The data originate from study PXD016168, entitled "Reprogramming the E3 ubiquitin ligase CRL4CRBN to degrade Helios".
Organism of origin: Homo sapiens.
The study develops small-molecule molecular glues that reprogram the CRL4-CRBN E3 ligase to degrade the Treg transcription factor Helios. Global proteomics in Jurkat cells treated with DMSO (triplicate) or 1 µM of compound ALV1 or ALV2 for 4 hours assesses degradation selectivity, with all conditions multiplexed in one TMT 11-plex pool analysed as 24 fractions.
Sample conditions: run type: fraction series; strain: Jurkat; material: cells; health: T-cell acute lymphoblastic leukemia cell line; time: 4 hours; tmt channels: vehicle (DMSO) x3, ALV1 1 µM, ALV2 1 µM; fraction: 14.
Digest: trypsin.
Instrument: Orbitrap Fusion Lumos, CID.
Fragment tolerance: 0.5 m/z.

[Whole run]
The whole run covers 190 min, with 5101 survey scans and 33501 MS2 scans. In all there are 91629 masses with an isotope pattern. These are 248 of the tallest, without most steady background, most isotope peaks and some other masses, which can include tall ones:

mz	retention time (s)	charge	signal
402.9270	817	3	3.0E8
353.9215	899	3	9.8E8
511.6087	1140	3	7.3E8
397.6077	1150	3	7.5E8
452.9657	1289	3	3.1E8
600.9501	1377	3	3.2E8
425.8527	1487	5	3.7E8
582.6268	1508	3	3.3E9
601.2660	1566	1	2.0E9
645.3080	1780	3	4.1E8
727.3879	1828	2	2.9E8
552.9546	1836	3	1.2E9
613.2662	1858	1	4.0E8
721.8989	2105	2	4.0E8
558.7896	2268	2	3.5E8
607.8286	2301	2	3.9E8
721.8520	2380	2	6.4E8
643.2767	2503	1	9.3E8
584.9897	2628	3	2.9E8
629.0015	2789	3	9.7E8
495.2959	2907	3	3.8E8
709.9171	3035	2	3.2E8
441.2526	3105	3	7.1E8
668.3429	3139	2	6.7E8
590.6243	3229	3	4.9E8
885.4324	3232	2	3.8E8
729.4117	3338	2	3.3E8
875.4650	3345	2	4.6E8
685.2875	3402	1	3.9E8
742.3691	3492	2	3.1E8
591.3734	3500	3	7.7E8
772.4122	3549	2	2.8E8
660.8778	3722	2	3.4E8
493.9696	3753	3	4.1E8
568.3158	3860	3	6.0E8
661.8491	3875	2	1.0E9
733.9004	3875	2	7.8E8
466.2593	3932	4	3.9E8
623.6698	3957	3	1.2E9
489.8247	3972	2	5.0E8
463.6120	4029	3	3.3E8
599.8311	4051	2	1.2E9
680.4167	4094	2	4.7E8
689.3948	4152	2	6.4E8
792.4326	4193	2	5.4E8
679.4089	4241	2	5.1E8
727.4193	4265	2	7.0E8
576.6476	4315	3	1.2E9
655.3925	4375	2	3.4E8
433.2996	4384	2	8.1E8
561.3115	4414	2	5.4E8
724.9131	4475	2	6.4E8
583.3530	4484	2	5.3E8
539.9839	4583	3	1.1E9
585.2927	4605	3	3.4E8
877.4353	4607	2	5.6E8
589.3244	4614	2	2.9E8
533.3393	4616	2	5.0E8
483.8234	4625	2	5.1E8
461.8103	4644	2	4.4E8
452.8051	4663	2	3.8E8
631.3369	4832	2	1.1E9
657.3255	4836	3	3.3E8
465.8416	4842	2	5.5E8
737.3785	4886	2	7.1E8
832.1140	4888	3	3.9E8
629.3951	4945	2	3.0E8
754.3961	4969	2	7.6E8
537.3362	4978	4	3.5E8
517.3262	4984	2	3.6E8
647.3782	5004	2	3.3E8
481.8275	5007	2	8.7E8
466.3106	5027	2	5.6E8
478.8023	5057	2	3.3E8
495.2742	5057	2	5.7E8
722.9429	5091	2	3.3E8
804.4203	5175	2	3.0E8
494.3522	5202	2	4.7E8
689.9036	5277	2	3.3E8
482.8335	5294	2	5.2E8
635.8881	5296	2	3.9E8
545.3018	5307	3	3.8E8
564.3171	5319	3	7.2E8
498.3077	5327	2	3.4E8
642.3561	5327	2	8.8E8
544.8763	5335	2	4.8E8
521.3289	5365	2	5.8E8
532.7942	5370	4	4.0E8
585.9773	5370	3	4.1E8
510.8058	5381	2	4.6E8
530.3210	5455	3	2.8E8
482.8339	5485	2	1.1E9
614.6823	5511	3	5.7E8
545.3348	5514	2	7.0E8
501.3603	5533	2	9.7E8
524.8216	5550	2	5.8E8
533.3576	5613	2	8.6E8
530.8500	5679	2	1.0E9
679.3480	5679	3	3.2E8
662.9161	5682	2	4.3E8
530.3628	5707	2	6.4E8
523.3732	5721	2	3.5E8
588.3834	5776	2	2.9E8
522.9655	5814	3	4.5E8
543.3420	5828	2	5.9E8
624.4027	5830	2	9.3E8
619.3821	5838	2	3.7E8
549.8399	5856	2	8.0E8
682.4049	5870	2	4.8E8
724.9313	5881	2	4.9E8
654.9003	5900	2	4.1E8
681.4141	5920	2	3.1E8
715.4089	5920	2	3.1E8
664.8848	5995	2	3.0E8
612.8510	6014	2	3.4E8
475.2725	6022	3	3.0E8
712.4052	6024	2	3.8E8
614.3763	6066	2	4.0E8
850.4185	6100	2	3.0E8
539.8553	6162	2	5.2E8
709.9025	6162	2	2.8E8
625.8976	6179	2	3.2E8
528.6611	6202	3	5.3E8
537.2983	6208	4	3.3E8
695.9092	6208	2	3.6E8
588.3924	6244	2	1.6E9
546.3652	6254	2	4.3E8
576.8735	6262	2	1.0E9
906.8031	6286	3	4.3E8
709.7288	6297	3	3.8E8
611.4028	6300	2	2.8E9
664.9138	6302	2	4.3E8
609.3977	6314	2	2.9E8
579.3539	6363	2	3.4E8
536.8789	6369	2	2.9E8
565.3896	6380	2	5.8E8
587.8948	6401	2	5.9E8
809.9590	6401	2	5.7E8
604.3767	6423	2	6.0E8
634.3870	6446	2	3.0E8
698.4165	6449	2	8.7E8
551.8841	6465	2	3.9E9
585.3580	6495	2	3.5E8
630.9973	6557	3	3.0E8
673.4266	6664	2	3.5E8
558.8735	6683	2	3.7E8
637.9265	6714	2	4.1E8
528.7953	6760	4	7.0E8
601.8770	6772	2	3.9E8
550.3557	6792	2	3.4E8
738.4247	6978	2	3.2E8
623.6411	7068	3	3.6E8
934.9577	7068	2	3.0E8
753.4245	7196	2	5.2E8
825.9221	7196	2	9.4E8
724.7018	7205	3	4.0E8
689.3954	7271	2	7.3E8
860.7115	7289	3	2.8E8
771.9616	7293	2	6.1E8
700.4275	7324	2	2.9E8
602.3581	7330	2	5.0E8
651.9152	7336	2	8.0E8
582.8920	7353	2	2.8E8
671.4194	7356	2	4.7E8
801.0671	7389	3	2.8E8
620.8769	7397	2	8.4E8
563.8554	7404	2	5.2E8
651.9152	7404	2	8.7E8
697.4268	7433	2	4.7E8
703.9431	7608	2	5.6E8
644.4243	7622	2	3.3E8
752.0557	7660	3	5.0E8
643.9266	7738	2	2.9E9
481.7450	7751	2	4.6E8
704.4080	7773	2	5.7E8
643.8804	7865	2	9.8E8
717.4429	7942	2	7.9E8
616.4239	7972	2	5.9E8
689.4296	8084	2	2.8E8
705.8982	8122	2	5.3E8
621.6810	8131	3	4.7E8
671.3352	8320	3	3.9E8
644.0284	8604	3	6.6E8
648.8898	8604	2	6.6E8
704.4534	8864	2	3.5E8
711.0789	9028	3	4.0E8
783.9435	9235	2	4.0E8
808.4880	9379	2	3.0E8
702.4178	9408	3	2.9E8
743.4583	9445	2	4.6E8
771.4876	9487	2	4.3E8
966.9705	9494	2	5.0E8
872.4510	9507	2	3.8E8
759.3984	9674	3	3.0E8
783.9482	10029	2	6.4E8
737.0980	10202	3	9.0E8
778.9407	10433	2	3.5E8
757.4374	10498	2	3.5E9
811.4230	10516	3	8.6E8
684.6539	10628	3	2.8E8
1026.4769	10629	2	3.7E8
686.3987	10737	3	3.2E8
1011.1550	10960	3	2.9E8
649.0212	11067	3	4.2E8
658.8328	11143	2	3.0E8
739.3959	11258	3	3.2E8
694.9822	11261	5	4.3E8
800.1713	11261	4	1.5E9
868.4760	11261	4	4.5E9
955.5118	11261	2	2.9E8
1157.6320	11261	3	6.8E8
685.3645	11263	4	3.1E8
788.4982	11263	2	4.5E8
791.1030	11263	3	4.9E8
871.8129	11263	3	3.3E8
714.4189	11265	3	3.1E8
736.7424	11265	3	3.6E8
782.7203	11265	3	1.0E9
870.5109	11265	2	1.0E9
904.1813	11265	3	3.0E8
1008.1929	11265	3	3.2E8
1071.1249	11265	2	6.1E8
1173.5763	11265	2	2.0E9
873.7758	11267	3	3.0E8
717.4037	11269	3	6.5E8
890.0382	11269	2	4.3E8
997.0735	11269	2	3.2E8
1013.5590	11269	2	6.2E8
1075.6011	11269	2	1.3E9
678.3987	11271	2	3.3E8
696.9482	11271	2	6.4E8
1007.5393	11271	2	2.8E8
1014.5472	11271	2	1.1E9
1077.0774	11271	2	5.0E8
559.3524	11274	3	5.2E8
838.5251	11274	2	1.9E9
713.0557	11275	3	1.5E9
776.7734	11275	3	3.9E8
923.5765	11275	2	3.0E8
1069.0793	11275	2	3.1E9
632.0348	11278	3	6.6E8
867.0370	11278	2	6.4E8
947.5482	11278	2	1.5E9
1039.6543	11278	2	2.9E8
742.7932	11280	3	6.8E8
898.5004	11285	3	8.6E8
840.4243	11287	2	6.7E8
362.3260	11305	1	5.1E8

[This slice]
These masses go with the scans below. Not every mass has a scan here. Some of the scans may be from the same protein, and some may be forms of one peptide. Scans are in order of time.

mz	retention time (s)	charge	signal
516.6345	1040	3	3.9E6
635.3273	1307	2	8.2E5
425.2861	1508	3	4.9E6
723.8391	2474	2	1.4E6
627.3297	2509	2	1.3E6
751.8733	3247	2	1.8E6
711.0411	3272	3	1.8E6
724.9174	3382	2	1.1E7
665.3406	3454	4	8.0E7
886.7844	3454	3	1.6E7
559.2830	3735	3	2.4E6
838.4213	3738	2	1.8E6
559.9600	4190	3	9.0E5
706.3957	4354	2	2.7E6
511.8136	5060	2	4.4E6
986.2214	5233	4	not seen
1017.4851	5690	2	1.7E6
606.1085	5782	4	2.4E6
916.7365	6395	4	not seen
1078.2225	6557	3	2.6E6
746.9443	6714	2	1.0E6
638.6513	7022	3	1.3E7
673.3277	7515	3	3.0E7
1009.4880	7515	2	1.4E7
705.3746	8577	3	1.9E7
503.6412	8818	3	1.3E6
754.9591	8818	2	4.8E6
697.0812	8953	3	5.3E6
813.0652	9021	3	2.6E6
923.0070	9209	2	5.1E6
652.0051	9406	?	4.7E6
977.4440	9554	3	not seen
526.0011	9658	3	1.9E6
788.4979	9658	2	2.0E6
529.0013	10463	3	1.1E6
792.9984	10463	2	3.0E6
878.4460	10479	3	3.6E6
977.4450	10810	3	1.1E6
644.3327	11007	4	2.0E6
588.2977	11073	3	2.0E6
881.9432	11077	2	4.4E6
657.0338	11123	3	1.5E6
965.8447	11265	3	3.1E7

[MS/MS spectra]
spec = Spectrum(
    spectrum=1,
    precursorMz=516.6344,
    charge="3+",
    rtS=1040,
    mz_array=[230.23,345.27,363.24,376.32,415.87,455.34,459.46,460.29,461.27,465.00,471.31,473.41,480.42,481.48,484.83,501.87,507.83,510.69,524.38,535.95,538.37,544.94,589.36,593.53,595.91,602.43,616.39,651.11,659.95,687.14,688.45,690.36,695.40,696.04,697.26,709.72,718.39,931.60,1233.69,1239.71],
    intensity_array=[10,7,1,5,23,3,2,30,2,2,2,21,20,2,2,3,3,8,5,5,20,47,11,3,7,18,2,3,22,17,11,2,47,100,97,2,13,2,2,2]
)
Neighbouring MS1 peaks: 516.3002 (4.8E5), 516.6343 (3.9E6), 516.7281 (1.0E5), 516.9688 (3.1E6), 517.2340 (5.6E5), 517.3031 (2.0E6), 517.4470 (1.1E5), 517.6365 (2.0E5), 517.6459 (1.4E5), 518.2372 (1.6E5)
Ion assignments: {"b1": 345.27, "y1": 376.32, "y3^2": 415.87, "y2-H2O": 455.34, "b2": 460.29, "b2 iso1": 461.27, "y4-H2O^2": 471.31, "y2": 473.41, "y4^2": 480.42, "prec-H2O^3": 510.69, "y5-H2O^2": 535.95, "b5^2": 538.37, "y5^2": 544.94, "b3": 589.36, "y6-H2O^2": 593.53, "y6^2": 602.43, "b4": 718.39}
Possible peptides:
1) [+229.1629]-DDEEK[+229.1629]PK[+229.1629] [99%]
From: Heat shock protein HSP 90-beta (HSP90AB1, P08238) (or a close relative)

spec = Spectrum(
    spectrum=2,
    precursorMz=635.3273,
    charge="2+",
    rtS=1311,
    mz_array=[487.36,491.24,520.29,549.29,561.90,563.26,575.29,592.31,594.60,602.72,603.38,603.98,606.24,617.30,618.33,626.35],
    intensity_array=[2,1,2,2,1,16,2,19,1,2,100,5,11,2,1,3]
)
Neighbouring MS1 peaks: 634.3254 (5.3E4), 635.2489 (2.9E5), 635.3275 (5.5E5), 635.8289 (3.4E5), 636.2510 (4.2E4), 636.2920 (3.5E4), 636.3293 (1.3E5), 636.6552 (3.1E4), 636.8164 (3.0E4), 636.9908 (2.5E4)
Ion assignments: {"prec-H2O^2": 626.35}
Possible peptides:
1) [+229.1629]-QEQLM[+15.9949]GYR [60%]
From: E3 SUMO-protein ligase CBX4 (CBX4, O00257), if the peptide is right

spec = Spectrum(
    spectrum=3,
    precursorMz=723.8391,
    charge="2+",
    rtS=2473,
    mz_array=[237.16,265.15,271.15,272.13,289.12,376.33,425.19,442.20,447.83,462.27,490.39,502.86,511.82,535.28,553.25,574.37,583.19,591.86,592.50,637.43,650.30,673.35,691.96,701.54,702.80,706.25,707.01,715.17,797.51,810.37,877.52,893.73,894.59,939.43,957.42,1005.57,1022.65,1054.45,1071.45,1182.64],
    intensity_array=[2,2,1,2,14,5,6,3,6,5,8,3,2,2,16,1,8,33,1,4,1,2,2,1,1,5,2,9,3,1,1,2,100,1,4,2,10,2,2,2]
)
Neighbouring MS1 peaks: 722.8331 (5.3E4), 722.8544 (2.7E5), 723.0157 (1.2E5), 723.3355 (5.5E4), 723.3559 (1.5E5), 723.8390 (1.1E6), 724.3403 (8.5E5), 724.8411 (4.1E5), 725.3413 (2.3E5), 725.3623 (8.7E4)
Ion assignments: {"a2": 237.16, "b2": 265.15, "y1": 376.33, "b3": 425.19, "y5^2": 447.83, "y2": 490.39, "y6^2": 511.82, "b4-H2O": 535.28, "b4": 553.25, "y7^2": 591.86, "y3": 637.43, "b5": 650.30, "prec-H2O^2": 715.17, "y4": 797.51, "b6": 810.37, "y5": 894.59, "b7-H2O": 939.43, "b7": 957.42, "y6": 1022.65, "b8-NH3": 1054.45, "b8": 1071.45, "y7": 1182.64}
Possible peptides:
1) TYC[+57.0215]QPC[+57.0215]FNK[+229.1629] [99%]
From: Leupaxin (LPXN, O60711)

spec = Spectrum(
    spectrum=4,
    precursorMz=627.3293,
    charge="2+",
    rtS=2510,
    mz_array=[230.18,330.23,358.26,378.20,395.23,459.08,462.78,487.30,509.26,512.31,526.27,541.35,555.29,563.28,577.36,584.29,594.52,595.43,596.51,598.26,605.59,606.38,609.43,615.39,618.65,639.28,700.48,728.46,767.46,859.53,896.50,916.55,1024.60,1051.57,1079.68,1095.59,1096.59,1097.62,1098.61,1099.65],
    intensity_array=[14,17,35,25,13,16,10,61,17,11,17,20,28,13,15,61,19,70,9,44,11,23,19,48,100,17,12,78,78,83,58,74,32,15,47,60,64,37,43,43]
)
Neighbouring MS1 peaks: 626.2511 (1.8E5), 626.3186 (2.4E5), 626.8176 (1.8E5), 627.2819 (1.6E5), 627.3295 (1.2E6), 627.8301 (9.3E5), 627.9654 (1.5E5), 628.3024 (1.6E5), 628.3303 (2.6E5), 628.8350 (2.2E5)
Ion assignments: {"a1": 330.23, "b1": 358.26, "y3-NH3": 378.20, "y3": 395.23, "b2": 487.30, "y4-NH3": 509.26, "y4": 526.27, "b3": 615.39, "prec-H2O^2": 618.65, "y5": 639.28, "a4": 700.48, "b4": 728.46, "y6": 767.46, "b5": 859.53, "y7": 896.50, "b6": 916.55, "a7": 1051.57, "b7": 1079.68}
Possible peptides:
1) [+229.1629]-QEQLMGYR [99%]
From: E3 SUMO-protein ligase CBX4 (CBX4, O00257)

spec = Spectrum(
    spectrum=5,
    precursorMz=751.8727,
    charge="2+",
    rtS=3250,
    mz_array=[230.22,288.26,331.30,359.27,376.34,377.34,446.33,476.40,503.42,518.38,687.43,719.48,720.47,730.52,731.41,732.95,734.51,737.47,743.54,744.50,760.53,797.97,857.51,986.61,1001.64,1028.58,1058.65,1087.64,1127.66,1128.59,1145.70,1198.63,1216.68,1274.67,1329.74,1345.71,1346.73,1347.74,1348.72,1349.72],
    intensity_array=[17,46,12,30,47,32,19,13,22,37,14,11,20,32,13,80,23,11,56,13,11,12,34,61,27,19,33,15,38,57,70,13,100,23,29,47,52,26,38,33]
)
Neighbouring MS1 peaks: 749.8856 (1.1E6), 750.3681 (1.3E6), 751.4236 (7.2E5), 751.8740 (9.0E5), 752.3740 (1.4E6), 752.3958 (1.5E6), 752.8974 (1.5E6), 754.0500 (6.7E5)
Ion assignments: {"y1-NH3": 359.27, "y1": 376.34, "b2": 476.40, "y4-H2O": 734.51, "b7": 1127.66}
Possible peptides:
1) [+229.1629]-FVC[+57.0215]DTC[+57.0215]DK[+229.1629] [90%]
From: Ras-responsive element-binding protein 1 (RREB1, Q92766)

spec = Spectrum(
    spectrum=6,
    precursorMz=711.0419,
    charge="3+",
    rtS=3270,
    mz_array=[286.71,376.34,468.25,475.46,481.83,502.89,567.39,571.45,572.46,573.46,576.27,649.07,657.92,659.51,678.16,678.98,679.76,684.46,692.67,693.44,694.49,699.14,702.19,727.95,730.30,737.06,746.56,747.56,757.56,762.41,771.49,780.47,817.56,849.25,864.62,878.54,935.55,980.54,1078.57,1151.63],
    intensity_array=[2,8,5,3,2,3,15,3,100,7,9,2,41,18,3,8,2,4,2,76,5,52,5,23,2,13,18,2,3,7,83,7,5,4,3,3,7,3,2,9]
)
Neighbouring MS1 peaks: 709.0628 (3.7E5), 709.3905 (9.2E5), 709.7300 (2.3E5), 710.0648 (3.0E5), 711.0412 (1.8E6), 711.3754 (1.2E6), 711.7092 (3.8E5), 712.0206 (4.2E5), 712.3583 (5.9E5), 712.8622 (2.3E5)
Ion assignments: {"y1": 376.34, "y2": 475.46, "y7-H2O^2": 481.83, "b7-H2O^2": 502.89, "b8-H2O^2": 567.39, "y3": 572.46, "b8^2": 576.27, "b9^2": 657.92, "y4": 659.51, "b10-H2O^2": 684.46, "b10^2": 693.44, "b11-H2O^2": 727.95, "b11^2": 737.06, "y5": 746.56, "y5 iso1": 747.56, "y6": 817.56, "b5": 864.62, "b6": 935.55, "y7": 980.54, "b8": 1151.63}
Possible peptides:
1) [+229.1629]-QQSYQASEYASSPVK[+229.1629] [99%]
From: Intermembrane lipid transfer protein VPS13B (VPS13B, Q7Z7G8)

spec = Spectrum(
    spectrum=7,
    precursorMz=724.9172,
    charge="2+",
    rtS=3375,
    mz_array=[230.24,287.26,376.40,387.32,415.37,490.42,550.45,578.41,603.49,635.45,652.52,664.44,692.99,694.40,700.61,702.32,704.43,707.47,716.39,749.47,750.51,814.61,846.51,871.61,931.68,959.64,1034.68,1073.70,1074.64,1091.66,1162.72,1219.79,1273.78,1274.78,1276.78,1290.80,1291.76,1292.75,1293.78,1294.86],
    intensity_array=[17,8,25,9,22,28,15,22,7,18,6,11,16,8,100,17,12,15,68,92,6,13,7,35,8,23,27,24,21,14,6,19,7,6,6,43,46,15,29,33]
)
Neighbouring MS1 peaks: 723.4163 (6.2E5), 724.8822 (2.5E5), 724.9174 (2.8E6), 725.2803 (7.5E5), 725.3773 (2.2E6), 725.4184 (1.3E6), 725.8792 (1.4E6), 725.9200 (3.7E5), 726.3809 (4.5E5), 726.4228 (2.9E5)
Ion assignments: {"b1": 287.26, "y1": 376.40, "a2": 387.32, "b2": 415.37, "y2": 490.42, "a3": 550.45, "b3": 578.41, "y3": 603.49, "b4": 635.45, "y4": 700.61, "prec-H2O^2": 716.39, "b5": 749.47, "b5 iso1": 750.51, "y5": 814.61, "b6": 846.51, "y6": 871.61, "a7": 931.68, "b7": 959.64, "y7": 1034.68, "b8": 1073.70, "b8 iso1": 1074.64, "y8": 1162.72}
Possible peptides:
1) [+229.1629]-GQYGNPLNK[+229.1629] [99%]
From: Disintegrin and metalloproteinase domain-containing protein 10 (ADAM10, O14672)

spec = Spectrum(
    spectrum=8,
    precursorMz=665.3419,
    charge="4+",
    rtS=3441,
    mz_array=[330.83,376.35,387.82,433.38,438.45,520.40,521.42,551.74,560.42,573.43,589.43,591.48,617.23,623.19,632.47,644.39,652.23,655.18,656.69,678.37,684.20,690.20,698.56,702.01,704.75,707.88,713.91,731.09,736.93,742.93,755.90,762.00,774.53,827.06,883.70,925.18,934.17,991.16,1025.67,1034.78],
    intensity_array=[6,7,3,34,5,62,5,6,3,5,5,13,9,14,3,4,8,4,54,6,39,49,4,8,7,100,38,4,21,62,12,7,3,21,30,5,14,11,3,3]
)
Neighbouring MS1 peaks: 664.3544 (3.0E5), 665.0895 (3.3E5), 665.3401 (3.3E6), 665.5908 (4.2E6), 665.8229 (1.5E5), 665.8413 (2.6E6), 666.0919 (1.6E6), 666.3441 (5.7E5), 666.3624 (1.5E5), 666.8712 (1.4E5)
Ion assignments: {"y1": 376.35, "y2": 433.38, "b2": 438.45, "y3": 520.40, "y3 iso1": 521.42, "y4-H2O": 573.43, "y4": 591.48, "b14^3": 623.19, "b16^3": 690.20, "b17^3": 713.91, "b18^3": 742.93, "y6-H2O": 774.53, "b12^2": 827.06, "b13^2": 883.70, "b14^2": 934.17, "b15^2": 991.16, "b16-H2O^2": 1025.67, "b16^2": 1034.78}
Possible peptides:
1) [+229.1629]-HAEQERDELADEITNSASGK[+229.1629] [95%]
From: Myosin-10 (MYH10, P35580)

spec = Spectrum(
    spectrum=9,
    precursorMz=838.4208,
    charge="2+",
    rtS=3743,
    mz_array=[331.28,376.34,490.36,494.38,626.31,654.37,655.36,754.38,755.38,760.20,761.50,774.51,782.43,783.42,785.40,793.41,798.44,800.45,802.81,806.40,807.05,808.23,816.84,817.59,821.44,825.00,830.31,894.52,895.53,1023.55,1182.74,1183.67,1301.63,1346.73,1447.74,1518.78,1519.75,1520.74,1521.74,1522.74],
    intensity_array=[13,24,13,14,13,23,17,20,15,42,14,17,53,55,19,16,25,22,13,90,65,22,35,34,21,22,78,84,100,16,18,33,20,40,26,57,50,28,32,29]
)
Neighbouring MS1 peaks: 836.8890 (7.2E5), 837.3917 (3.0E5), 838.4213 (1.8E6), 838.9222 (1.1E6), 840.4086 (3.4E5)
Against scan 3, the neutral mass is about 229.16 Da heavier. Shared peaks include scan 3's y1, y2, y5 and y7. Shifted by that mass: scan 3's b2 to 494.38, b3 to 654.37, b4 to 782.43.
Ion assignments: {"b1": 331.28, "y1": 376.34, "y2": 490.36, "b2": 494.38, "a3": 626.31, "b3": 654.37, "a4": 754.38, "b4": 782.43, "prec-NH3^2": 830.31, "y5": 894.52, "y7": 1182.74}
Possible peptides:
1) [+229.1629]-TYC[+57.0215]QPC[+57.0215]FNK[+229.1629] [99%]
From: Leupaxin (LPXN, O60711)

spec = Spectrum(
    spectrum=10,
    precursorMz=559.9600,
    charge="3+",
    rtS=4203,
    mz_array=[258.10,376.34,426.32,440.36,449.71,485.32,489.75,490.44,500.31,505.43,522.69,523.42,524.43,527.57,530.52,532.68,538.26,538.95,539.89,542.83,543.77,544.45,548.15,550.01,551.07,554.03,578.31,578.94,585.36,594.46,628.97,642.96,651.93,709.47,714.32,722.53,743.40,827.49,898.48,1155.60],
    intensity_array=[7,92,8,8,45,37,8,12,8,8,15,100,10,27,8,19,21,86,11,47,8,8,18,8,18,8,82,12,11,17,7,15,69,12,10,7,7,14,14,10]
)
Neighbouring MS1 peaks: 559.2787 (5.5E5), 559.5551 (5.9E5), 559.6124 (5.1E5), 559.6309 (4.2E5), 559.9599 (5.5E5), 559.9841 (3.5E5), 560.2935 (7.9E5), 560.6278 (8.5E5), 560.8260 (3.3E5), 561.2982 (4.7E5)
Ion assignments: {"y1": 376.34, "y6^2": 426.32, "b4-NH3": 440.36, "b8^2": 449.71, "b9^2": 485.32, "y2-H2O": 505.43, "y2": 523.42, "y2 iso1": 524.43, "b10^2": 542.83, "prec-H2O^3": 554.03, "b11^2": 578.31, "b5": 585.36, "y3": 594.46, "b12-H2O^2": 642.96, "b12^2": 651.93, "y4": 709.47, "b6": 714.32, "b7": 827.49, "b8": 898.48, "b11": 1155.60}
Possible peptides:
1) AQQEQELAADAFK[+229.1629] [99%]
From: Glucosidase 2 subunit beta (PRKCSH, P14314)

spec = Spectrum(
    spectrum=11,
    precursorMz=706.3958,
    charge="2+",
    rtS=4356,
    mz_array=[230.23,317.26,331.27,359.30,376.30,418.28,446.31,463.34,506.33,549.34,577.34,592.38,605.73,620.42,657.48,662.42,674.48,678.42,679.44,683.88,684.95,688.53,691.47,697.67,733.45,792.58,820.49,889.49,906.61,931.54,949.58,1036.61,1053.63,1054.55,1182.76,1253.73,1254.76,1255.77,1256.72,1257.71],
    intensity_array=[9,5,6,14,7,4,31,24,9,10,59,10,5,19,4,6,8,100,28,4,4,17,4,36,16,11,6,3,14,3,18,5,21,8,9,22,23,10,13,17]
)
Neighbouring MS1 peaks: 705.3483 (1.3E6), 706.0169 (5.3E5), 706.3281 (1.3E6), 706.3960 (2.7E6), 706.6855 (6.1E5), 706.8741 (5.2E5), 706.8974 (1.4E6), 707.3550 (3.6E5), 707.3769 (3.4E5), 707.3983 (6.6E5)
Ion assignments: {"a1": 331.27, "b1": 359.30, "y1": 376.30, "y2-NH3": 446.31, "y2": 463.34, "b2": 506.33, "y3 or a3": 592.38, "b3": 620.42, "y4-NH3": 662.42, "y4": 679.44, "prec-H2O^2": 697.67, "b4": 733.45, "y5": 792.58, "b5": 820.49, "y6-NH3": 889.49, "y6": 906.61, "b6-H2O": 931.54, "b6": 949.58, "y7": 1053.63, "y7 iso1": 1054.55}
Possible peptides:
1) [+229.1629]-EFNLSESK[+229.1629] [99%]
From: Intermembrane lipid transfer protein VPS13B (VPS13B, Q7Z7G8)

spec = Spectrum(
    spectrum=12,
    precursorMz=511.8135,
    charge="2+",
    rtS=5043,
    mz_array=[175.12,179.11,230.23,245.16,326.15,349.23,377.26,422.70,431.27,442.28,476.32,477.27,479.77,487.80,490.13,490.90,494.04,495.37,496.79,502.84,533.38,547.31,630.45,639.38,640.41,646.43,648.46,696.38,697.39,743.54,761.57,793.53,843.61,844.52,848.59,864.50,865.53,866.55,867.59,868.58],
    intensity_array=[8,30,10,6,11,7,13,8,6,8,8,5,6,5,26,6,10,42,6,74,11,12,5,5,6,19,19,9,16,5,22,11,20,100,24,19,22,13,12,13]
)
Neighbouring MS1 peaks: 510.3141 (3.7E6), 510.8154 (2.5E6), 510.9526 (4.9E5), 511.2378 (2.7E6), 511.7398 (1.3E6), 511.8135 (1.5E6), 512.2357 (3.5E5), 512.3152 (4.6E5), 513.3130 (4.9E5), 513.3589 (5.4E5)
Ion assignments: {"y1": 175.12, "y2-NH3": 245.16, "a1": 349.23, "b1": 377.26, "y4": 476.32, "prec-H2O^2": 502.84, "y5": 533.38, "b3": 547.31, "b4-H2O": 630.45, "y6": 646.43, "b4": 648.46, "b5-H2O": 743.54, "b5": 761.57, "b6": 848.59}
Possible peptides:
1) [+229.1629]-FLGTLSR [99%]
From: Ras-responsive element-binding protein 1 (RREB1, Q92766)

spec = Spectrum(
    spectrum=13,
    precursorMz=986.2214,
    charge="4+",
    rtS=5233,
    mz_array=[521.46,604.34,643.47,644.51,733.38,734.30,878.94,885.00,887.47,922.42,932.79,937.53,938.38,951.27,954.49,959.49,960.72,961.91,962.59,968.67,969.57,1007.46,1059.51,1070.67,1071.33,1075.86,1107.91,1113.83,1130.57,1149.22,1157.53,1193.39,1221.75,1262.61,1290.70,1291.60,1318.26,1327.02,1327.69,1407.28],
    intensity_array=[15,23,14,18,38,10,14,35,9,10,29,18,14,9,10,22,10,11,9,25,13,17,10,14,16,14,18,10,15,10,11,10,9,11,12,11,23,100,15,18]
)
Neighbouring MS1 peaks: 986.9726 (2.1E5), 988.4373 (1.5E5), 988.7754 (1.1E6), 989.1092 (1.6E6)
Ion assignments: {"b4": 604.34, "b5": 733.38, "b5 iso1": 734.30, "y21^3": 885.00, "b7": 887.47, "y8": 959.49, "y23^3": 961.91, "b9": 1059.51, "y27^3": 1070.67, "y16^2": 1075.86, "b10": 1130.57, "y17^2": 1149.22, "b28^3": 1157.53, "a11": 1262.61, "b11": 1290.70, "b11 iso1": 1291.60, "y21^2": 1327.02}
Possible peptides:
1) [+229.1629]-DGSDEPGTAAC[+57.0215]PNGSFHC[+57.0215]TNTGYK[+229.1629]PLYIPSNR [90%]
From: Glucosidase 2 subunit beta (PRKCSH, P14314)

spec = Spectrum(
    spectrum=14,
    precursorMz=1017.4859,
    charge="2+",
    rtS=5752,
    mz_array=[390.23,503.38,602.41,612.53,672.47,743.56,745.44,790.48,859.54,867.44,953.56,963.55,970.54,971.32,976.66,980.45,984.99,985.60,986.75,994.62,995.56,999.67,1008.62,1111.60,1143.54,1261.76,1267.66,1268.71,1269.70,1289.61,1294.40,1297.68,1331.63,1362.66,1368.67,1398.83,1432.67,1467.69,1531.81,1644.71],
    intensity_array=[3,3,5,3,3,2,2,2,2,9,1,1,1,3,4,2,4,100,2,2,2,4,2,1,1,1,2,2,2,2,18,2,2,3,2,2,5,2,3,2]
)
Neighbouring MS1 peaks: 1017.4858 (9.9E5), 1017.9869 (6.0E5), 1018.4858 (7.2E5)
Ion assignments: {"b1": 390.23, "b2": 503.38, "b3": 602.41, "b5": 790.48, "y8": 980.45, "b8": 1111.60, "b9": 1297.68, "b10": 1398.83, "y12": 1432.67, "y13": 1531.81}
Possible peptides:
1) [+229.1629]-C[+57.0215]IVTSTYGWTANM[+15.9949]ER [90%]
From: Heat shock protein HSP 90-beta (HSP90AB1, P08238) (or a close relative)

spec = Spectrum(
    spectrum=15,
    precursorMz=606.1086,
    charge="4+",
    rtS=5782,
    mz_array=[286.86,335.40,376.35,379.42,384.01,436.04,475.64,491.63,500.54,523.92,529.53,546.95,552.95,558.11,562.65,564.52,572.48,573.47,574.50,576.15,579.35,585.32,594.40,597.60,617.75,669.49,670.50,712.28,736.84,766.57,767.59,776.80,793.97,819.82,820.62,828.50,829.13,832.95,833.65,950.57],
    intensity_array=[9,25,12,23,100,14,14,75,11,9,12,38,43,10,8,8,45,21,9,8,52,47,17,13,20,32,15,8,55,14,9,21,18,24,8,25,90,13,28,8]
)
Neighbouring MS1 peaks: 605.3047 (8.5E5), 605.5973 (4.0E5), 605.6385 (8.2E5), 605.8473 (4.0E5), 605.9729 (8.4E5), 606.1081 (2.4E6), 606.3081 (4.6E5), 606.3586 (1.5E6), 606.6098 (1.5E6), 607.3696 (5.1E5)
Ion assignments: {"y3^2": 286.86, "y4^2": 335.40, "y1": 376.35, "b4^2": 379.42, "y5^2": 384.01, "b5^2": 436.04, "b8^3": 491.63, "b6^2": 500.54, "b9^3": 523.92, "b10^3": 552.95, "b7^2": 558.11, "y3": 572.48, "y3 iso1": 573.47, "b11^3": 585.32, "b3": 594.40, "b12^3": 617.75, "y4": 669.49, "y4 iso1": 670.50, "y9^2": 712.28, "b8^2": 736.84, "y5": 766.57, "y5 iso1": 767.59, "y10^2": 776.80, "b10^2": 828.50, "y11^2": 832.95, "y7": 950.57}
Possible peptides:
1) [+229.1629]-LNHYLEDK[+229.1629]PSPPPVK[+229.1629] [99%]
From: Exocyst complex component 8 (EXOC8, Q8IYI6)

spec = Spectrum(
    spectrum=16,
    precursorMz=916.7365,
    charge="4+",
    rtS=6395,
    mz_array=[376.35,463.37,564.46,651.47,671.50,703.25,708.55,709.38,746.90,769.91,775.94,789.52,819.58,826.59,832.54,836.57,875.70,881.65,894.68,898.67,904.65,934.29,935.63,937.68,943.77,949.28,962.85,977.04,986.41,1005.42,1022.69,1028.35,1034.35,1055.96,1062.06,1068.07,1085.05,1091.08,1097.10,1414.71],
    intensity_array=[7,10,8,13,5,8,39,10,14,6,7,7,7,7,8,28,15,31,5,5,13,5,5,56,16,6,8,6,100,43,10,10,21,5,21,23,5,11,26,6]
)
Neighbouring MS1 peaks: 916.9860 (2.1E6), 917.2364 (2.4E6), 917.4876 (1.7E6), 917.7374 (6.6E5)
Ion assignments: {"y1": 376.35, "y2": 463.37, "y3": 564.46, "y4": 651.47, "b14^3": 671.50, "y5": 708.55, "y5 iso1": 709.38, "b16^3": 746.90, "b10^2": 789.52, "y6": 836.57, "b20^3": 881.65, "b12^2": 894.68, "y7": 935.63, "b22^3": 943.77, "b23^3": 986.41, "b24^3": 1005.42, "y8": 1022.69, "b25^3 or y25-H2O^3": 1034.35, "b26^3": 1068.07, "b27^3": 1097.10, "b22^2": 1414.71}
Possible peptides:
1) [+229.1629]-STQTAEDK[+229.1629]EEPLHSIISSTESVQGSTSK[+229.1629] [99%]
From: Heat shock protein 75 kDa, mitochondrial (TRAP1, Q12931)

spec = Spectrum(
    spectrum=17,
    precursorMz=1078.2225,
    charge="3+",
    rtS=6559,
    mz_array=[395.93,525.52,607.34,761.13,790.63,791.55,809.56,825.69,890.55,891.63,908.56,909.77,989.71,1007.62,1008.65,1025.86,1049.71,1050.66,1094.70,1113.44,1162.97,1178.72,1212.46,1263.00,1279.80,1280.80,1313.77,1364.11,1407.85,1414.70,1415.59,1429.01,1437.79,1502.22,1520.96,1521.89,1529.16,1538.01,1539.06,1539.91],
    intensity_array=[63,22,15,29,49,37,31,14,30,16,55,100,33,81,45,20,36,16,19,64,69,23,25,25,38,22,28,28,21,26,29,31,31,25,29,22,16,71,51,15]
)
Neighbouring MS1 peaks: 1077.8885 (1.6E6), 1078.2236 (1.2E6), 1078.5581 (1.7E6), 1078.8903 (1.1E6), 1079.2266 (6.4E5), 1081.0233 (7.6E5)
Ion assignments: {"y3^2": 395.93, "y6^2": 525.52, "b3": 607.34, "y10^2": 761.13, "y3": 790.63, "b5": 809.56, "y11^2": 825.69, "b6-H2O": 890.55, "b6-H2O iso1": 891.63, "b6": 908.56, "y13^2": 909.77, "y14^2": 989.71, "b7": 1007.62, "b7 iso1": 1008.65, "y6": 1049.71, "y6 iso1": 1050.66, "b8": 1094.70, "y16^2": 1113.44, "y17^2": 1162.97, "y7": 1178.72, "y18^2": 1212.46, "y19^2": 1263.00, "y8": 1279.80, "y8 iso1": 1280.80, "y21^2": 1364.11, "y9": 1407.85, "b10": 1414.70, "b22^2": 1429.01, "y10": 1520.96, "y10 iso1": 1521.89}
Possible peptides:
1) [+229.1629]-EFTTTVVSC[+57.0215]C[+57.0215]PAELQTEGSN[+0.9840]GK[+229.1629]K[+229.1629] with an M+1 precursor [45%]
From: Alanyl-tRNA editing protein Aarsd1 (AARSD1, Q9BTE6), if the peptide is right

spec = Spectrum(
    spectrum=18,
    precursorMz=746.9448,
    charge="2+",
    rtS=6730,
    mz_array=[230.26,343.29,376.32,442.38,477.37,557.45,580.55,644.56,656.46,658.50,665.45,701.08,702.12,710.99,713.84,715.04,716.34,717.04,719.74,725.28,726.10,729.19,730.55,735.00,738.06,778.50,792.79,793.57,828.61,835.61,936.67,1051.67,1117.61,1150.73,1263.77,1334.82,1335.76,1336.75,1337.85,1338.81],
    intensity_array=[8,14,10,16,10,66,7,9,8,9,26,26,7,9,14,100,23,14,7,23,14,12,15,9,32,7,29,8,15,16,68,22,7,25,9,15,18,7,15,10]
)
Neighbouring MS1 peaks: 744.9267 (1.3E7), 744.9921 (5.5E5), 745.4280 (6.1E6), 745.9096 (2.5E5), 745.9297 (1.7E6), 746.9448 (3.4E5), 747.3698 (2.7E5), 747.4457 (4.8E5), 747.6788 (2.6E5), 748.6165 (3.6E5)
Ion assignments: {"b1": 343.29, "y1": 376.32, "b2": 442.38, "y2": 477.37, "b3": 557.45, "b4": 658.50, "y4": 665.45, "prec-H2O^2": 738.06, "y5": 778.50, "b6": 828.61, "y6": 835.61, "y7": 936.67, "y8": 1051.67, "b9": 1117.61, "y9": 1150.73}
Possible peptides:
1) [+229.1629]-IVDTGIGMTK[+229.1629] [50%]
2) [+229.1629]-LVDTGIGMTK[+229.1629] [50%]
I/L variants: identical fragment masses.
From: Heat shock protein HSP 90-beta (HSP90AB1, P08238) (or a close relative)

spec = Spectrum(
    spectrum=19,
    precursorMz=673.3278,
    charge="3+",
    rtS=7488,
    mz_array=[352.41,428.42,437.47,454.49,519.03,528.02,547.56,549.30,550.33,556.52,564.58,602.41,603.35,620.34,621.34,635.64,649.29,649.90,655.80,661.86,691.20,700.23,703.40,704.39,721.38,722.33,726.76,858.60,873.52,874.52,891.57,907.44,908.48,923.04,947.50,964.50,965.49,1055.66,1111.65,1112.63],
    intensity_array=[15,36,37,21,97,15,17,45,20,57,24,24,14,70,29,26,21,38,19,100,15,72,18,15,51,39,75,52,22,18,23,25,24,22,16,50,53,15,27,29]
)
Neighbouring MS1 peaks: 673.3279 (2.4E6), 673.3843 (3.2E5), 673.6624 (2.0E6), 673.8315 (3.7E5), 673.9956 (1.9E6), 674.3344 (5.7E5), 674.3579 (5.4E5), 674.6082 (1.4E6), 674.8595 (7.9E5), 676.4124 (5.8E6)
Against scan 14, this peptide measures about 16.00 Da lighter. The peaks in common include scan 14's b3 and b8. Moved by the same mass: that scan's y8 to 964.50.
Ion assignments: {"y7^2": 454.49, "b7-H2O^2": 519.03, "b7^2": 528.02, "b8-H2O^2": 547.56, "y4": 549.30, "y4 iso1": 550.33, "b8^2": 556.52, "y9^2": 564.58, "b3": 602.41, "y5": 620.34, "y5 iso1": 621.34, "b9^2 or y11-H2O^2": 649.29, "b10^2": 700.23, "b4 or y6-H2O": 703.40, "y6": 721.38, "b6-H2O": 873.52, "b6": 891.57, "y7": 907.44, "y8-NH3": 947.50, "y8": 964.50, "b8": 1111.65}
Possible peptides:
1) [+229.1629]-C[+57.0215]IVTSTYGWTANMER [99%]
From: Heat shock protein HSP 90-beta (HSP90AB1, P08238) (or a close relative)

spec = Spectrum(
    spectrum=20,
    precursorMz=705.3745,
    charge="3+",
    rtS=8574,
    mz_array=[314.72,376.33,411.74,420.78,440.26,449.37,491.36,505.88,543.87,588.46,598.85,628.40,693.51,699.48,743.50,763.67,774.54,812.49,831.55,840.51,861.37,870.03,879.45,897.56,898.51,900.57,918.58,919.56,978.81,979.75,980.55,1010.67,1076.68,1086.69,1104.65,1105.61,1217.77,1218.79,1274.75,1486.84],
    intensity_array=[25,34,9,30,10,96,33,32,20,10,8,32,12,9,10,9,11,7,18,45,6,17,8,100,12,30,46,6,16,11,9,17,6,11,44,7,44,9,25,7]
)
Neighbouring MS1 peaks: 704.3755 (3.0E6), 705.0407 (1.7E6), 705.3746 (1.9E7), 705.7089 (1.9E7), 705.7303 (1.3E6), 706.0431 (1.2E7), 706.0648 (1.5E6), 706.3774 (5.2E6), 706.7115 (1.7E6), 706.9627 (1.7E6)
Ion assignments: {"y3^2": 314.72, "y1": 376.33, "y5^2": 420.78, "y6^2": 449.37, "y2": 491.36, "y7^2": 505.88, "b8-H2O^2": 543.87, "b4": 588.46, "y8^2": 598.85, "y3": 628.40, "prec-H2O^3": 699.48, "y4": 743.50, "b5": 774.54, "b13^2": 812.49, "b6": 831.55, "y5": 840.51, "b14^2": 870.03, "y6-H2O": 879.45, "y6": 897.56, "y6 iso1": 898.51, "b7-H2O": 900.57, "b7": 918.58, "b7 iso1": 919.56, "y7": 1010.67, "a8": 1076.68, "b8-H2O": 1086.69, "b8": 1104.65, "b8 iso1": 1105.61, "b9": 1217.77, "b9 iso1": 1218.79, "b10": 1274.75, "b12": 1486.84}
Possible peptides:
1) [+229.1629]-SLGTWGSWIGPDHDK[+229.1629] [99%]
From: Glucosidase 2 subunit beta (PRKCSH, P14314)

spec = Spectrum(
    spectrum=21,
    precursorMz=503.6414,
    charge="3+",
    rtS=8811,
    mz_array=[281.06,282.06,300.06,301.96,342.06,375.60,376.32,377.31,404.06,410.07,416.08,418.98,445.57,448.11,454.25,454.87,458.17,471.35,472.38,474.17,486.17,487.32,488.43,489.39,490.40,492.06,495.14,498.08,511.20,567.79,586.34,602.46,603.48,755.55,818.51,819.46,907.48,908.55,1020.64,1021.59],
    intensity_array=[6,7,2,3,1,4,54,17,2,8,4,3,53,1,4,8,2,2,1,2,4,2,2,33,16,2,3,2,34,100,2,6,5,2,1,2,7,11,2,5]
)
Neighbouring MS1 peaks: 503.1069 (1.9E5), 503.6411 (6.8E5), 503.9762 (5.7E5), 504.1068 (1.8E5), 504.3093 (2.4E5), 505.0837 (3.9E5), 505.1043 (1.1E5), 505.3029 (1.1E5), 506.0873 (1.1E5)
Ion assignments: {"y3^2": 301.96, "y1": 376.32, "y1 iso1": 377.31, "b6-H2O^2": 410.07, "b6^2": 418.98, "b7-H2O^2": 445.57, "b7^2": 454.25, "y2": 489.39, "b8^2": 511.20, "b9^2": 567.79, "b4": 586.34, "y3": 602.46, "b7": 907.48, "b8": 1020.64}
Possible peptides:
1) [+229.1629]-DGLAYSALLK[+229.1629] [95%]
From: Fizzy-related protein homolog (FZR1, Q9UM11)

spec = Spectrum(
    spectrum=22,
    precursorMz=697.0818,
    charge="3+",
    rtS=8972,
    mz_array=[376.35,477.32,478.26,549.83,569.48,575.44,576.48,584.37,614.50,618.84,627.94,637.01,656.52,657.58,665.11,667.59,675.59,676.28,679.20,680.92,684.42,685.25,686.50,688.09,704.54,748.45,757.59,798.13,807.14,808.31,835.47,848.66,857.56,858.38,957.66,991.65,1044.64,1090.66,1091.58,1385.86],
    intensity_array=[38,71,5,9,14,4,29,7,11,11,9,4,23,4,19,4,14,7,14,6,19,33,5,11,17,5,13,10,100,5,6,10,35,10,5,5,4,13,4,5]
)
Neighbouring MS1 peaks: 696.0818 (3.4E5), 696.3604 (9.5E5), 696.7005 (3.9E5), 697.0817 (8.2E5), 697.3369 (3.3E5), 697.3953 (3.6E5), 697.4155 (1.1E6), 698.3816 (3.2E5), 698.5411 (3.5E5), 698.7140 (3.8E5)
Ion assignments: {"y1": 376.35, "y2": 477.32, "y2 iso1": 478.26, "b10^2": 549.83, "b3": 569.48, "y3": 576.48, "b11-H2O^2": 584.37, "b12-H2O^2": 627.94, "b12^2": 637.01, "b4": 656.52, "b4 iso1": 657.58, "b13-H2O^2": 684.42, "y4": 704.54, "b14-H2O^2": 748.45, "b14^2": 757.59, "b15-H2O^2": 798.13, "b15^2": 807.14, "b16-H2O^2": 848.66, "b16^2": 857.56, "y7": 991.65, "b13": 1385.86}
Possible peptides:
1) [+229.1629]-LLLSPGGSGSSSLQVTK[+229.1629] [90%]
From: Transport and Golgi organization protein 6 homolog (TANGO6, Q9C0B7)

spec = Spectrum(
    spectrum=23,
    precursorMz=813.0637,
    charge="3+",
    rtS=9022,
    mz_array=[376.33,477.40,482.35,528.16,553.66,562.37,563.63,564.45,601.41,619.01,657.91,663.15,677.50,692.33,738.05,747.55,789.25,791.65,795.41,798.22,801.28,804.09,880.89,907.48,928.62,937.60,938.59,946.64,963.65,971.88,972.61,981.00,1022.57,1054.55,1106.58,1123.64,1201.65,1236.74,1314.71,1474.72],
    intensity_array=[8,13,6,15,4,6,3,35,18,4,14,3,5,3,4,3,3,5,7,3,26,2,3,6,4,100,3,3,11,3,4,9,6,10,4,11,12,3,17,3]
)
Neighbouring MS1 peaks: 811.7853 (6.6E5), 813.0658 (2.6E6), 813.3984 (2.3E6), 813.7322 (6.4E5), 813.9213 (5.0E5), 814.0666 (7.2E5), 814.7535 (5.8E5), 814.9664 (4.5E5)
Ion assignments: {"y1": 376.33, "y2": 477.40, "y7^2": 482.35, "b7^2": 528.16, "y8^2": 562.37, "y3": 564.45, "b8^2": 601.41, "y9^2": 619.01, "b9^2": 657.91, "y4": 677.50, "y10^2": 692.33, "b10^2": 738.05, "b5": 747.55, "y5": 791.65, "b13^2": 880.89, "b6": 907.48, "b14-H2O^2": 928.62, "b14^2": 937.60, "y7": 963.65, "b15^2": 981.00, "b16-H2O^2": 1022.57, "b7": 1054.55, "y8-NH3": 1106.58, "y8": 1123.64, "b8": 1201.65, "y9": 1236.74, "b9": 1314.71, "b10": 1474.72}
Possible peptides:
1) [+229.1629]-SETEAC[+57.0215]FFIC[+57.0215]GDNLSTK[+229.1629] [99%]
From: Intermembrane lipid transfer protein VPS13B (VPS13B, Q7Z7G8)

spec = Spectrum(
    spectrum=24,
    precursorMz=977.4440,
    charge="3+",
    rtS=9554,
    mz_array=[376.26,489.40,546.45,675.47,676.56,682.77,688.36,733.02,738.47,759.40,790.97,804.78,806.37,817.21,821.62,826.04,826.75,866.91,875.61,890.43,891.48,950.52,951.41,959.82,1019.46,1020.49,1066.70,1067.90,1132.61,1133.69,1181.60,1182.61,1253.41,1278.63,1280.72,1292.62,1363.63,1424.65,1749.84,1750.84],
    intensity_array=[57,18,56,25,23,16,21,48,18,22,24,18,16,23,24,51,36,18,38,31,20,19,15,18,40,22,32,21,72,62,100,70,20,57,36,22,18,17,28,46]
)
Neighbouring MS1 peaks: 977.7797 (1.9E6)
Ion assignments: {"y1": 376.26, "y2": 489.40, "y3": 546.45, "y4": 675.47, "b4": 688.36, "b11^2": 733.02, "b5": 759.40, "b13^2": 826.04, "b14^2": 875.61, "b6": 890.43, "b6 iso1": 891.48, "b7": 1019.46, "b7 iso1": 1020.49, "y7": 1066.70, "y7 iso1": 1067.90, "b8": 1132.61, "b8 iso1": 1133.69, "y8": 1181.60, "y8 iso1": 1182.61, "y9": 1280.72, "b9": 1292.62, "b10": 1363.63, "b14": 1749.84}
Possible peptides:
1) [+229.1629]-DPDMAMEIC[+57.0215]ATDAVDDM[+15.9949]EEGLK[+229.1629] [99%]
From: Pre-rRNA-processing protein TSR1 homolog (TSR1, Q2NL82)

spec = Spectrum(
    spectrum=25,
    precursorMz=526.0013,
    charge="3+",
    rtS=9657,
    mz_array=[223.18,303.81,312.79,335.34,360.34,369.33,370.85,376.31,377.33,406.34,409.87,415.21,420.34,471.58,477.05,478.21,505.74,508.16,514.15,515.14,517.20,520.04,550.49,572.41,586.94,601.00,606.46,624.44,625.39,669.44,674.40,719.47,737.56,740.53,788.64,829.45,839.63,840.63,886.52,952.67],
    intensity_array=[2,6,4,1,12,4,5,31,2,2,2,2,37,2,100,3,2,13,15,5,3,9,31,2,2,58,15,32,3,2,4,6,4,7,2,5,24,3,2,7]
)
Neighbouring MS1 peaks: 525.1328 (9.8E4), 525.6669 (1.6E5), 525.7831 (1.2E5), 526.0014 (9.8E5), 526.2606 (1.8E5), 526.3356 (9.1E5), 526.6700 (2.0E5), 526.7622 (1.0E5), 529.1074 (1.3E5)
Ion assignments: {"y3^2": 312.79, "y4-H2O^2": 360.34, "y4^2": 369.33, "b6^2": 370.85, "y1": 376.31, "y1 iso1": 377.33, "y5-H2O^2": 409.87, "b7^2": 420.34, "b8^2": 477.05, "prec-H2O^3": 520.04, "b9^2": 550.49, "b4": 572.41, "b10^2": 601.00, "y3-H2O": 606.46, "y3": 624.44, "y3 iso1": 625.39, "b5": 669.44, "y4-H2O": 719.47, "y4": 737.56, "b6": 740.53, "b7": 839.63, "b7 iso1": 840.63, "b8": 952.67}
Possible peptides:
1) [+229.1629]-ITGAPAVIFTK[+229.1629] [99%]
From: Intermembrane lipid transfer protein VPS13B (VPS13B, Q7Z7G8)

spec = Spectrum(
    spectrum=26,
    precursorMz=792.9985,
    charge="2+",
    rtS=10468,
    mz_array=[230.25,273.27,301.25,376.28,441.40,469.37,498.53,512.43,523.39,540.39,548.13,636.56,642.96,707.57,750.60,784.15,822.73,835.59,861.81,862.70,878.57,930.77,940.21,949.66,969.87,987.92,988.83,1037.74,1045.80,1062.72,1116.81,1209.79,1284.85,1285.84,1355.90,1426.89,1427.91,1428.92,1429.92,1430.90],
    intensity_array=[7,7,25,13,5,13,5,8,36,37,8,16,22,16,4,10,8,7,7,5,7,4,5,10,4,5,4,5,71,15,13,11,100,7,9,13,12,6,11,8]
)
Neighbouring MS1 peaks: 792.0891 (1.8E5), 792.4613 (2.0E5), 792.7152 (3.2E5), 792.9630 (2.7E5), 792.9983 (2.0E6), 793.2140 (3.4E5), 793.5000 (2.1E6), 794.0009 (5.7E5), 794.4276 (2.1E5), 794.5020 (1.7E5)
Ion assignments: {"a1": 273.27, "b1": 301.25, "y1": 376.28, "a3": 441.40, "b3": 469.37, "a4": 512.43, "y2": 523.39, "b4": 540.39, "y3": 636.56, "y10^2": 642.96, "y4": 707.57, "b6": 750.60, "prec-H2O^2": 784.15, "y5": 835.59, "b7": 878.57, "y6-H2O": 930.77, "b8": 949.66, "y7": 1045.80, "b9": 1062.72, "y8": 1116.81, "b10": 1209.79, "y10": 1284.85, "y10 iso1": 1285.84}
Possible peptides:
1) [+229.1629]-APAAPLQAIFK[+229.1629] [99%]
From: Ras-responsive element-binding protein 1 (RREB1, Q92766)

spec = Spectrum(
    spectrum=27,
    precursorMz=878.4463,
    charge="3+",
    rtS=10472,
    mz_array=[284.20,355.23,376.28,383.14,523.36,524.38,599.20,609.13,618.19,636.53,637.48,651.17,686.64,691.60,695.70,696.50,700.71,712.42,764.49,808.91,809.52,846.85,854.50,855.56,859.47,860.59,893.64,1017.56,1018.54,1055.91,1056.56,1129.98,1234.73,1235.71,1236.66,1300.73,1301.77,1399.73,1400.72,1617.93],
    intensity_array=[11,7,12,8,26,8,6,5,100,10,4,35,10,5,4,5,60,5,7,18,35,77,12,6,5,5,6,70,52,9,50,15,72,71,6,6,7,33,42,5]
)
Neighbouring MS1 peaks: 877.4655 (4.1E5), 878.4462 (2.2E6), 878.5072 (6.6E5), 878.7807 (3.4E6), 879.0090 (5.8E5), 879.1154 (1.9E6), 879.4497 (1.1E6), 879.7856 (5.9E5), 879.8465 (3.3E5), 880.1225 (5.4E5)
Ion assignments: {"y1": 376.28, "y4^2": 383.14, "y2": 523.36, "y2 iso1": 524.38, "y8^2": 618.19, "y3": 636.53, "y3 iso1": 637.48, "b9^2": 651.17, "b10^2": 700.71, "y4": 764.49, "y12^2": 808.91, "b5": 854.50, "b5 iso1": 855.56, "y5": 893.64, "b6": 1017.56, "b6 iso1": 1018.54, "b16^2": 1055.91, "b17^2": 1129.98, "y8": 1234.73, "y8 iso1": 1235.71, "b9": 1300.73, "b10": 1399.73}
Possible peptides:
1) [+229.1629]-NSLM[+15.9949]YYPEGVPDEEQLFK[+229.1629] [99%]
From: Splicing factor ESS-2 homolog (ESS2, Q96DF8)

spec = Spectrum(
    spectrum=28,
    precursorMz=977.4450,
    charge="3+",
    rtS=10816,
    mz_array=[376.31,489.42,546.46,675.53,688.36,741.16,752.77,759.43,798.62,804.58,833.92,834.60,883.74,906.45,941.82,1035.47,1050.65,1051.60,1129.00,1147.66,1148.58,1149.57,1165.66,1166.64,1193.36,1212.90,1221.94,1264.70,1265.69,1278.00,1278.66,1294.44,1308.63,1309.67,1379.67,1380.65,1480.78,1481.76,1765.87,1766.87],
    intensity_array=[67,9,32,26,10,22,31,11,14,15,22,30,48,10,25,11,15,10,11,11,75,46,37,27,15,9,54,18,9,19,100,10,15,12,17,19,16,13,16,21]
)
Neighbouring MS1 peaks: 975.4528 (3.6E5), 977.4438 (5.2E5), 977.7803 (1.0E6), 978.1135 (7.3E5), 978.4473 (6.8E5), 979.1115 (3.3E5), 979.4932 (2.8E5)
Same precursor as scan 24, but 21 min later. A modification may sit on another residue here, which would move the fragments between the two sites. Shared peaks include that scan's b4, b5, y1, y2, y3 and y4.
Ion assignments: {"y1": 376.31, "y2": 489.42, "y3": 546.46, "y4": 675.53, "b4": 688.36, "b11^2": 741.16, "b5": 759.43, "b12^2": 798.62, "y5": 804.58, "b13^2": 833.92, "b14^2": 883.74, "b6": 906.45, "b7": 1035.47, "y7": 1050.65, "y7 iso1": 1051.60, "y8-H2O": 1147.66, "b8": 1148.58, "b8 iso1": 1149.57, "y8": 1165.66, "y8 iso1": 1166.64, "b19^2": 1193.36, "b20^2": 1221.94, "y9": 1264.70, "y9 iso1": 1265.69, "b21^2": 1278.00, "b9": 1308.63, "b9 iso1": 1309.67, "b10": 1379.67, "b11": 1480.78, "b11 iso1": 1481.76, "b14": 1765.87, "b14 iso1": 1766.87}
Possible peptides:
1) [+229.1629]-DPDMAM[+15.9949]EIC[+57.0215]ATDAVDDMEEGLK[+229.1629] [95%]
From: Pre-rRNA-processing protein TSR1 homolog (TSR1, Q2NL82)

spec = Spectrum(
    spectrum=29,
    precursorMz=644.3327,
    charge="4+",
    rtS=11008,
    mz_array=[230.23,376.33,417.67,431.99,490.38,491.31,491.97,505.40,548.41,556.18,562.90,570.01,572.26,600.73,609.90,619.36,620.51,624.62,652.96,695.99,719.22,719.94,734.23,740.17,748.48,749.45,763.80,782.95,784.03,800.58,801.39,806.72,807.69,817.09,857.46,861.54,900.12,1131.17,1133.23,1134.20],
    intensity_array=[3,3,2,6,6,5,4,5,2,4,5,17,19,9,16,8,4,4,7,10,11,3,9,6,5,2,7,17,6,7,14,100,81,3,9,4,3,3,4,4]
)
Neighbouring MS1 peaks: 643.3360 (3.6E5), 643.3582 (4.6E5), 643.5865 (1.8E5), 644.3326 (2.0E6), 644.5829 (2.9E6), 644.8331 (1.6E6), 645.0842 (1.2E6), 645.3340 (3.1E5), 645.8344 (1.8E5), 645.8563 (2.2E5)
Ion assignments: none
Possible peptides: unknown

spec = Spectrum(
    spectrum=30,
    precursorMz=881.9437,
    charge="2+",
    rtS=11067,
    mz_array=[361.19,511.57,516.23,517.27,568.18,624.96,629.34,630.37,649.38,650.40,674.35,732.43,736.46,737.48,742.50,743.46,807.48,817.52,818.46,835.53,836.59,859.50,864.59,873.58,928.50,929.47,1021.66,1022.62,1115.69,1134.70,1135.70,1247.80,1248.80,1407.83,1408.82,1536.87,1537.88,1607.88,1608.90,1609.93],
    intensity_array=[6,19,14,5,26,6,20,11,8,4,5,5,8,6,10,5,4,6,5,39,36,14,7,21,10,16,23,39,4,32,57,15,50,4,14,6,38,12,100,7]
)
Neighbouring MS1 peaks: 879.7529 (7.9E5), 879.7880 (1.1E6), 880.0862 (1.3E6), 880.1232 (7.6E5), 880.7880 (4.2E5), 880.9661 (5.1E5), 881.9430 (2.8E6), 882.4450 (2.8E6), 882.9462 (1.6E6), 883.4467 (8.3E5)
Ion assignments: {"y4": 516.23, "y4 iso1": 517.27, "y5": 629.34, "b4": 649.38, "b4 iso1": 650.40, "b5": 736.46, "y6": 742.50, "y6 iso1": 743.46, "a6": 807.48, "b6-H2O": 817.52, "b6": 835.53, "y7": 928.50, "b7": 1021.66, "b8": 1134.70, "b9": 1247.80, "b10": 1407.83, "b11": 1536.87, "b12": 1607.88}
Possible peptides:
1) [+229.1629]-GQSFSVWILC[+57.0215]EAH [99%]
From: Galectin-9B (LGALS9B, Q3B8N2) (or a close relative)

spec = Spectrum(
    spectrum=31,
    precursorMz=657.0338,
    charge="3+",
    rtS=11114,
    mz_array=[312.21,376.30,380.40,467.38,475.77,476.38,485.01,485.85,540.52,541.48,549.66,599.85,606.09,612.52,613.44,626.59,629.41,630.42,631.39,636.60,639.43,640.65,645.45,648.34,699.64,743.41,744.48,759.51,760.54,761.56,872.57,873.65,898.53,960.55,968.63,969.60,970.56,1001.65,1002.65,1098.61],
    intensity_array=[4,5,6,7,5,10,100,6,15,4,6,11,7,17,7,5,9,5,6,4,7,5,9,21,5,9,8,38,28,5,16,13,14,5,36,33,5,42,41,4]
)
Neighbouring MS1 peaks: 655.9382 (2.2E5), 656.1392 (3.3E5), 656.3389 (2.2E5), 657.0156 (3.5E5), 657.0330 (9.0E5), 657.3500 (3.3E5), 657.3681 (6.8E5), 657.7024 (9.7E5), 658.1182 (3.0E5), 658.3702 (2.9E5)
Ion assignments: {"y2": 312.21, "y8^2": 485.01, "y9-H2O^2": 540.52, "y10^2": 606.09, "b4": 612.52, "b4 iso1": 613.44, "y5": 629.41, "b11^2": 699.64, "y6": 743.41, "b5": 759.51, "b6": 872.57, "y8": 968.63, "b7": 1001.65, "b8": 1098.61}
Possible peptides:
1) [+229.1629]-PLTAFLEPQNGFLHR [99%]
From: Ras-responsive element-binding protein 1 (RREB1, Q92766)

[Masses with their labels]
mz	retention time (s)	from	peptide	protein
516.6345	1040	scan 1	[+229.1629]-DDEEK[+229.1629]PK[+229.1629]	HSP90AB1 (or a close relative)
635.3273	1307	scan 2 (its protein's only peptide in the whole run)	[+229.1629]-QEQLM[+15.9949]GYR (uncertain)	CBX4, if the peptide is right (rests on one peptide)
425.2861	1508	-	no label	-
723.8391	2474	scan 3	TYC[+57.0215]QPC[+57.0215]FNK[+229.1629]	LPXN
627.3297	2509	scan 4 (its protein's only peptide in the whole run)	[+229.1629]-QEQLMGYR	CBX4 (rests on one peptide)
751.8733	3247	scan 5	[+229.1629]-FVC[+57.0215]DTC[+57.0215]DK[+229.1629]	RREB1
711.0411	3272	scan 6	[+229.1629]-QQSYQASEYASSPVK[+229.1629]	VPS13B
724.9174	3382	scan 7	[+229.1629]-GQYGNPLNK[+229.1629]	ADAM10
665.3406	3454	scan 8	[+229.1629]-HAEQERDELADEITNSASGK[+229.1629]	MYH10
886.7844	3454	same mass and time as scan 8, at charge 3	[+229.1629]-HAEQERDELADEITNSASGK[+229.1629]	MYH10
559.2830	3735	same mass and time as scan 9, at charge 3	[+229.1629]-TYC[+57.0215]QPC[+57.0215]FNK[+229.1629]	LPXN
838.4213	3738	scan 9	[+229.1629]-TYC[+57.0215]QPC[+57.0215]FNK[+229.1629]	LPXN
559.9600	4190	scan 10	AQQEQELAADAFK[+229.1629]	PRKCSH
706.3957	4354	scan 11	[+229.1629]-EFNLSESK[+229.1629]	VPS13B
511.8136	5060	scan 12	[+229.1629]-FLGTLSR	RREB1
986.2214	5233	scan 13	[+229.1629]-DGSDEPGTAAC[+57.0215]PNGSFHC[+57.0215]TNTGYK[+229.1629]PLYIPSNR	PRKCSH
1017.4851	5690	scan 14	[+229.1629]-C[+57.0215]IVTSTYGWTANM[+15.9949]ER	HSP90AB1 (or a close relative)
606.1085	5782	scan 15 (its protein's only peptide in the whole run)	[+229.1629]-LNHYLEDK[+229.1629]PSPPPVK[+229.1629]	EXOC8 (rests on one peptide)
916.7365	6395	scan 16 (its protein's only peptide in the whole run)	[+229.1629]-STQTAEDK[+229.1629]EEPLHSIISSTESVQGSTSK[+229.1629]	TRAP1 (rests on one peptide)
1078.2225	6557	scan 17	[+229.1629]-EFTTTVVSC[+57.0215]C[+57.0215]PAELQTEGSN[+0.9840]GK[+229.1629]K[+229.1629] with an M+1 precursor (only a guess)	AARSD1, if the peptide is right
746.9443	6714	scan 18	[+229.1629]-IVDTGIGMTK[+229.1629] (I or L uncertain)	HSP90AB1 (or a close relative)
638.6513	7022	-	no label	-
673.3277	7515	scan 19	[+229.1629]-C[+57.0215]IVTSTYGWTANMER	HSP90AB1 (or a close relative)
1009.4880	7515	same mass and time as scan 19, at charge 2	[+229.1629]-C[+57.0215]IVTSTYGWTANMER	HSP90AB1 (or a close relative)
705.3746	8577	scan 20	[+229.1629]-SLGTWGSWIGPDHDK[+229.1629]	PRKCSH
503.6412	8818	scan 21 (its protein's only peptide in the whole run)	[+229.1629]-DGLAYSALLK[+229.1629]	FZR1 (rests on one peptide)
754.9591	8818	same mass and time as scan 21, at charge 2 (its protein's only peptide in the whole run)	[+229.1629]-DGLAYSALLK[+229.1629]	FZR1 (rests on one peptide)
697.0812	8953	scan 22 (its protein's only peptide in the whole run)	[+229.1629]-LLLSPGGSGSSSLQVTK[+229.1629]	TANGO6 (rests on one peptide)
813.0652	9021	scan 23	[+229.1629]-SETEAC[+57.0215]FFIC[+57.0215]GDNLSTK[+229.1629]	VPS13B
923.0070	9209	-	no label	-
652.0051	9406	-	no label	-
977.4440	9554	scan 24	[+229.1629]-DPDMAMEIC[+57.0215]ATDAVDDM[+15.9949]EEGLK[+229.1629]	TSR1
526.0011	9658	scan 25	[+229.1629]-ITGAPAVIFTK[+229.1629]	VPS13B
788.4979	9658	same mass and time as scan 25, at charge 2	[+229.1629]-ITGAPAVIFTK[+229.1629]	VPS13B
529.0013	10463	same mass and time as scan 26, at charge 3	[+229.1629]-APAAPLQAIFK[+229.1629]	RREB1
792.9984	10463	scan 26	[+229.1629]-APAAPLQAIFK[+229.1629]	RREB1
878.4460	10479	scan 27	[+229.1629]-NSLM[+15.9949]YYPEGVPDEEQLFK[+229.1629]	ESS2
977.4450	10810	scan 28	[+229.1629]-DPDMAM[+15.9949]EIC[+57.0215]ATDAVDDMEEGLK[+229.1629]	TSR1
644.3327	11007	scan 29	no label	-
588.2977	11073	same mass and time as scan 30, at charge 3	[+229.1629]-GQSFSVWILC[+57.0215]EAH	LGALS9B (or a close relative)
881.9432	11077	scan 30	[+229.1629]-GQSFSVWILC[+57.0215]EAH	LGALS9B (or a close relative)
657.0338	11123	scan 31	[+229.1629]-PLTAFLEPQNGFLHR	RREB1
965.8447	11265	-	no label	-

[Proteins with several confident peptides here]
- Scans 1, 14, 18 and 19: 3 peptides of Heat shock protein HSP 90-beta (HSP90AB1, P08238). These scans cover residues 86-95, 243-249 and 590-604 of its 724 residues. Each could also come from a close relative.
- Scans 5, 12, 26 and 31: 4 peptides of Ras-responsive element-binding protein 1 (RREB1, Q92766). These scans cover residues 316-323, 492-502, 858-872 and 1404-1410 of its 1687 residues.
- Scans 6, 11, 23 and 25: 4 peptides of Intermembrane lipid transfer protein VPS13B (VPS13B, Q7Z7G8). These scans cover residues 473-489, 1008-1022, 1697-1707 and 2395-2402 of its 4022 residues.
- Scans 10, 13 and 20: 3 peptides of Glucosidase 2 subunit beta (PRKCSH, P14314). These scans cover residues 60-91, 207-219 and 445-459 of its 528 residues.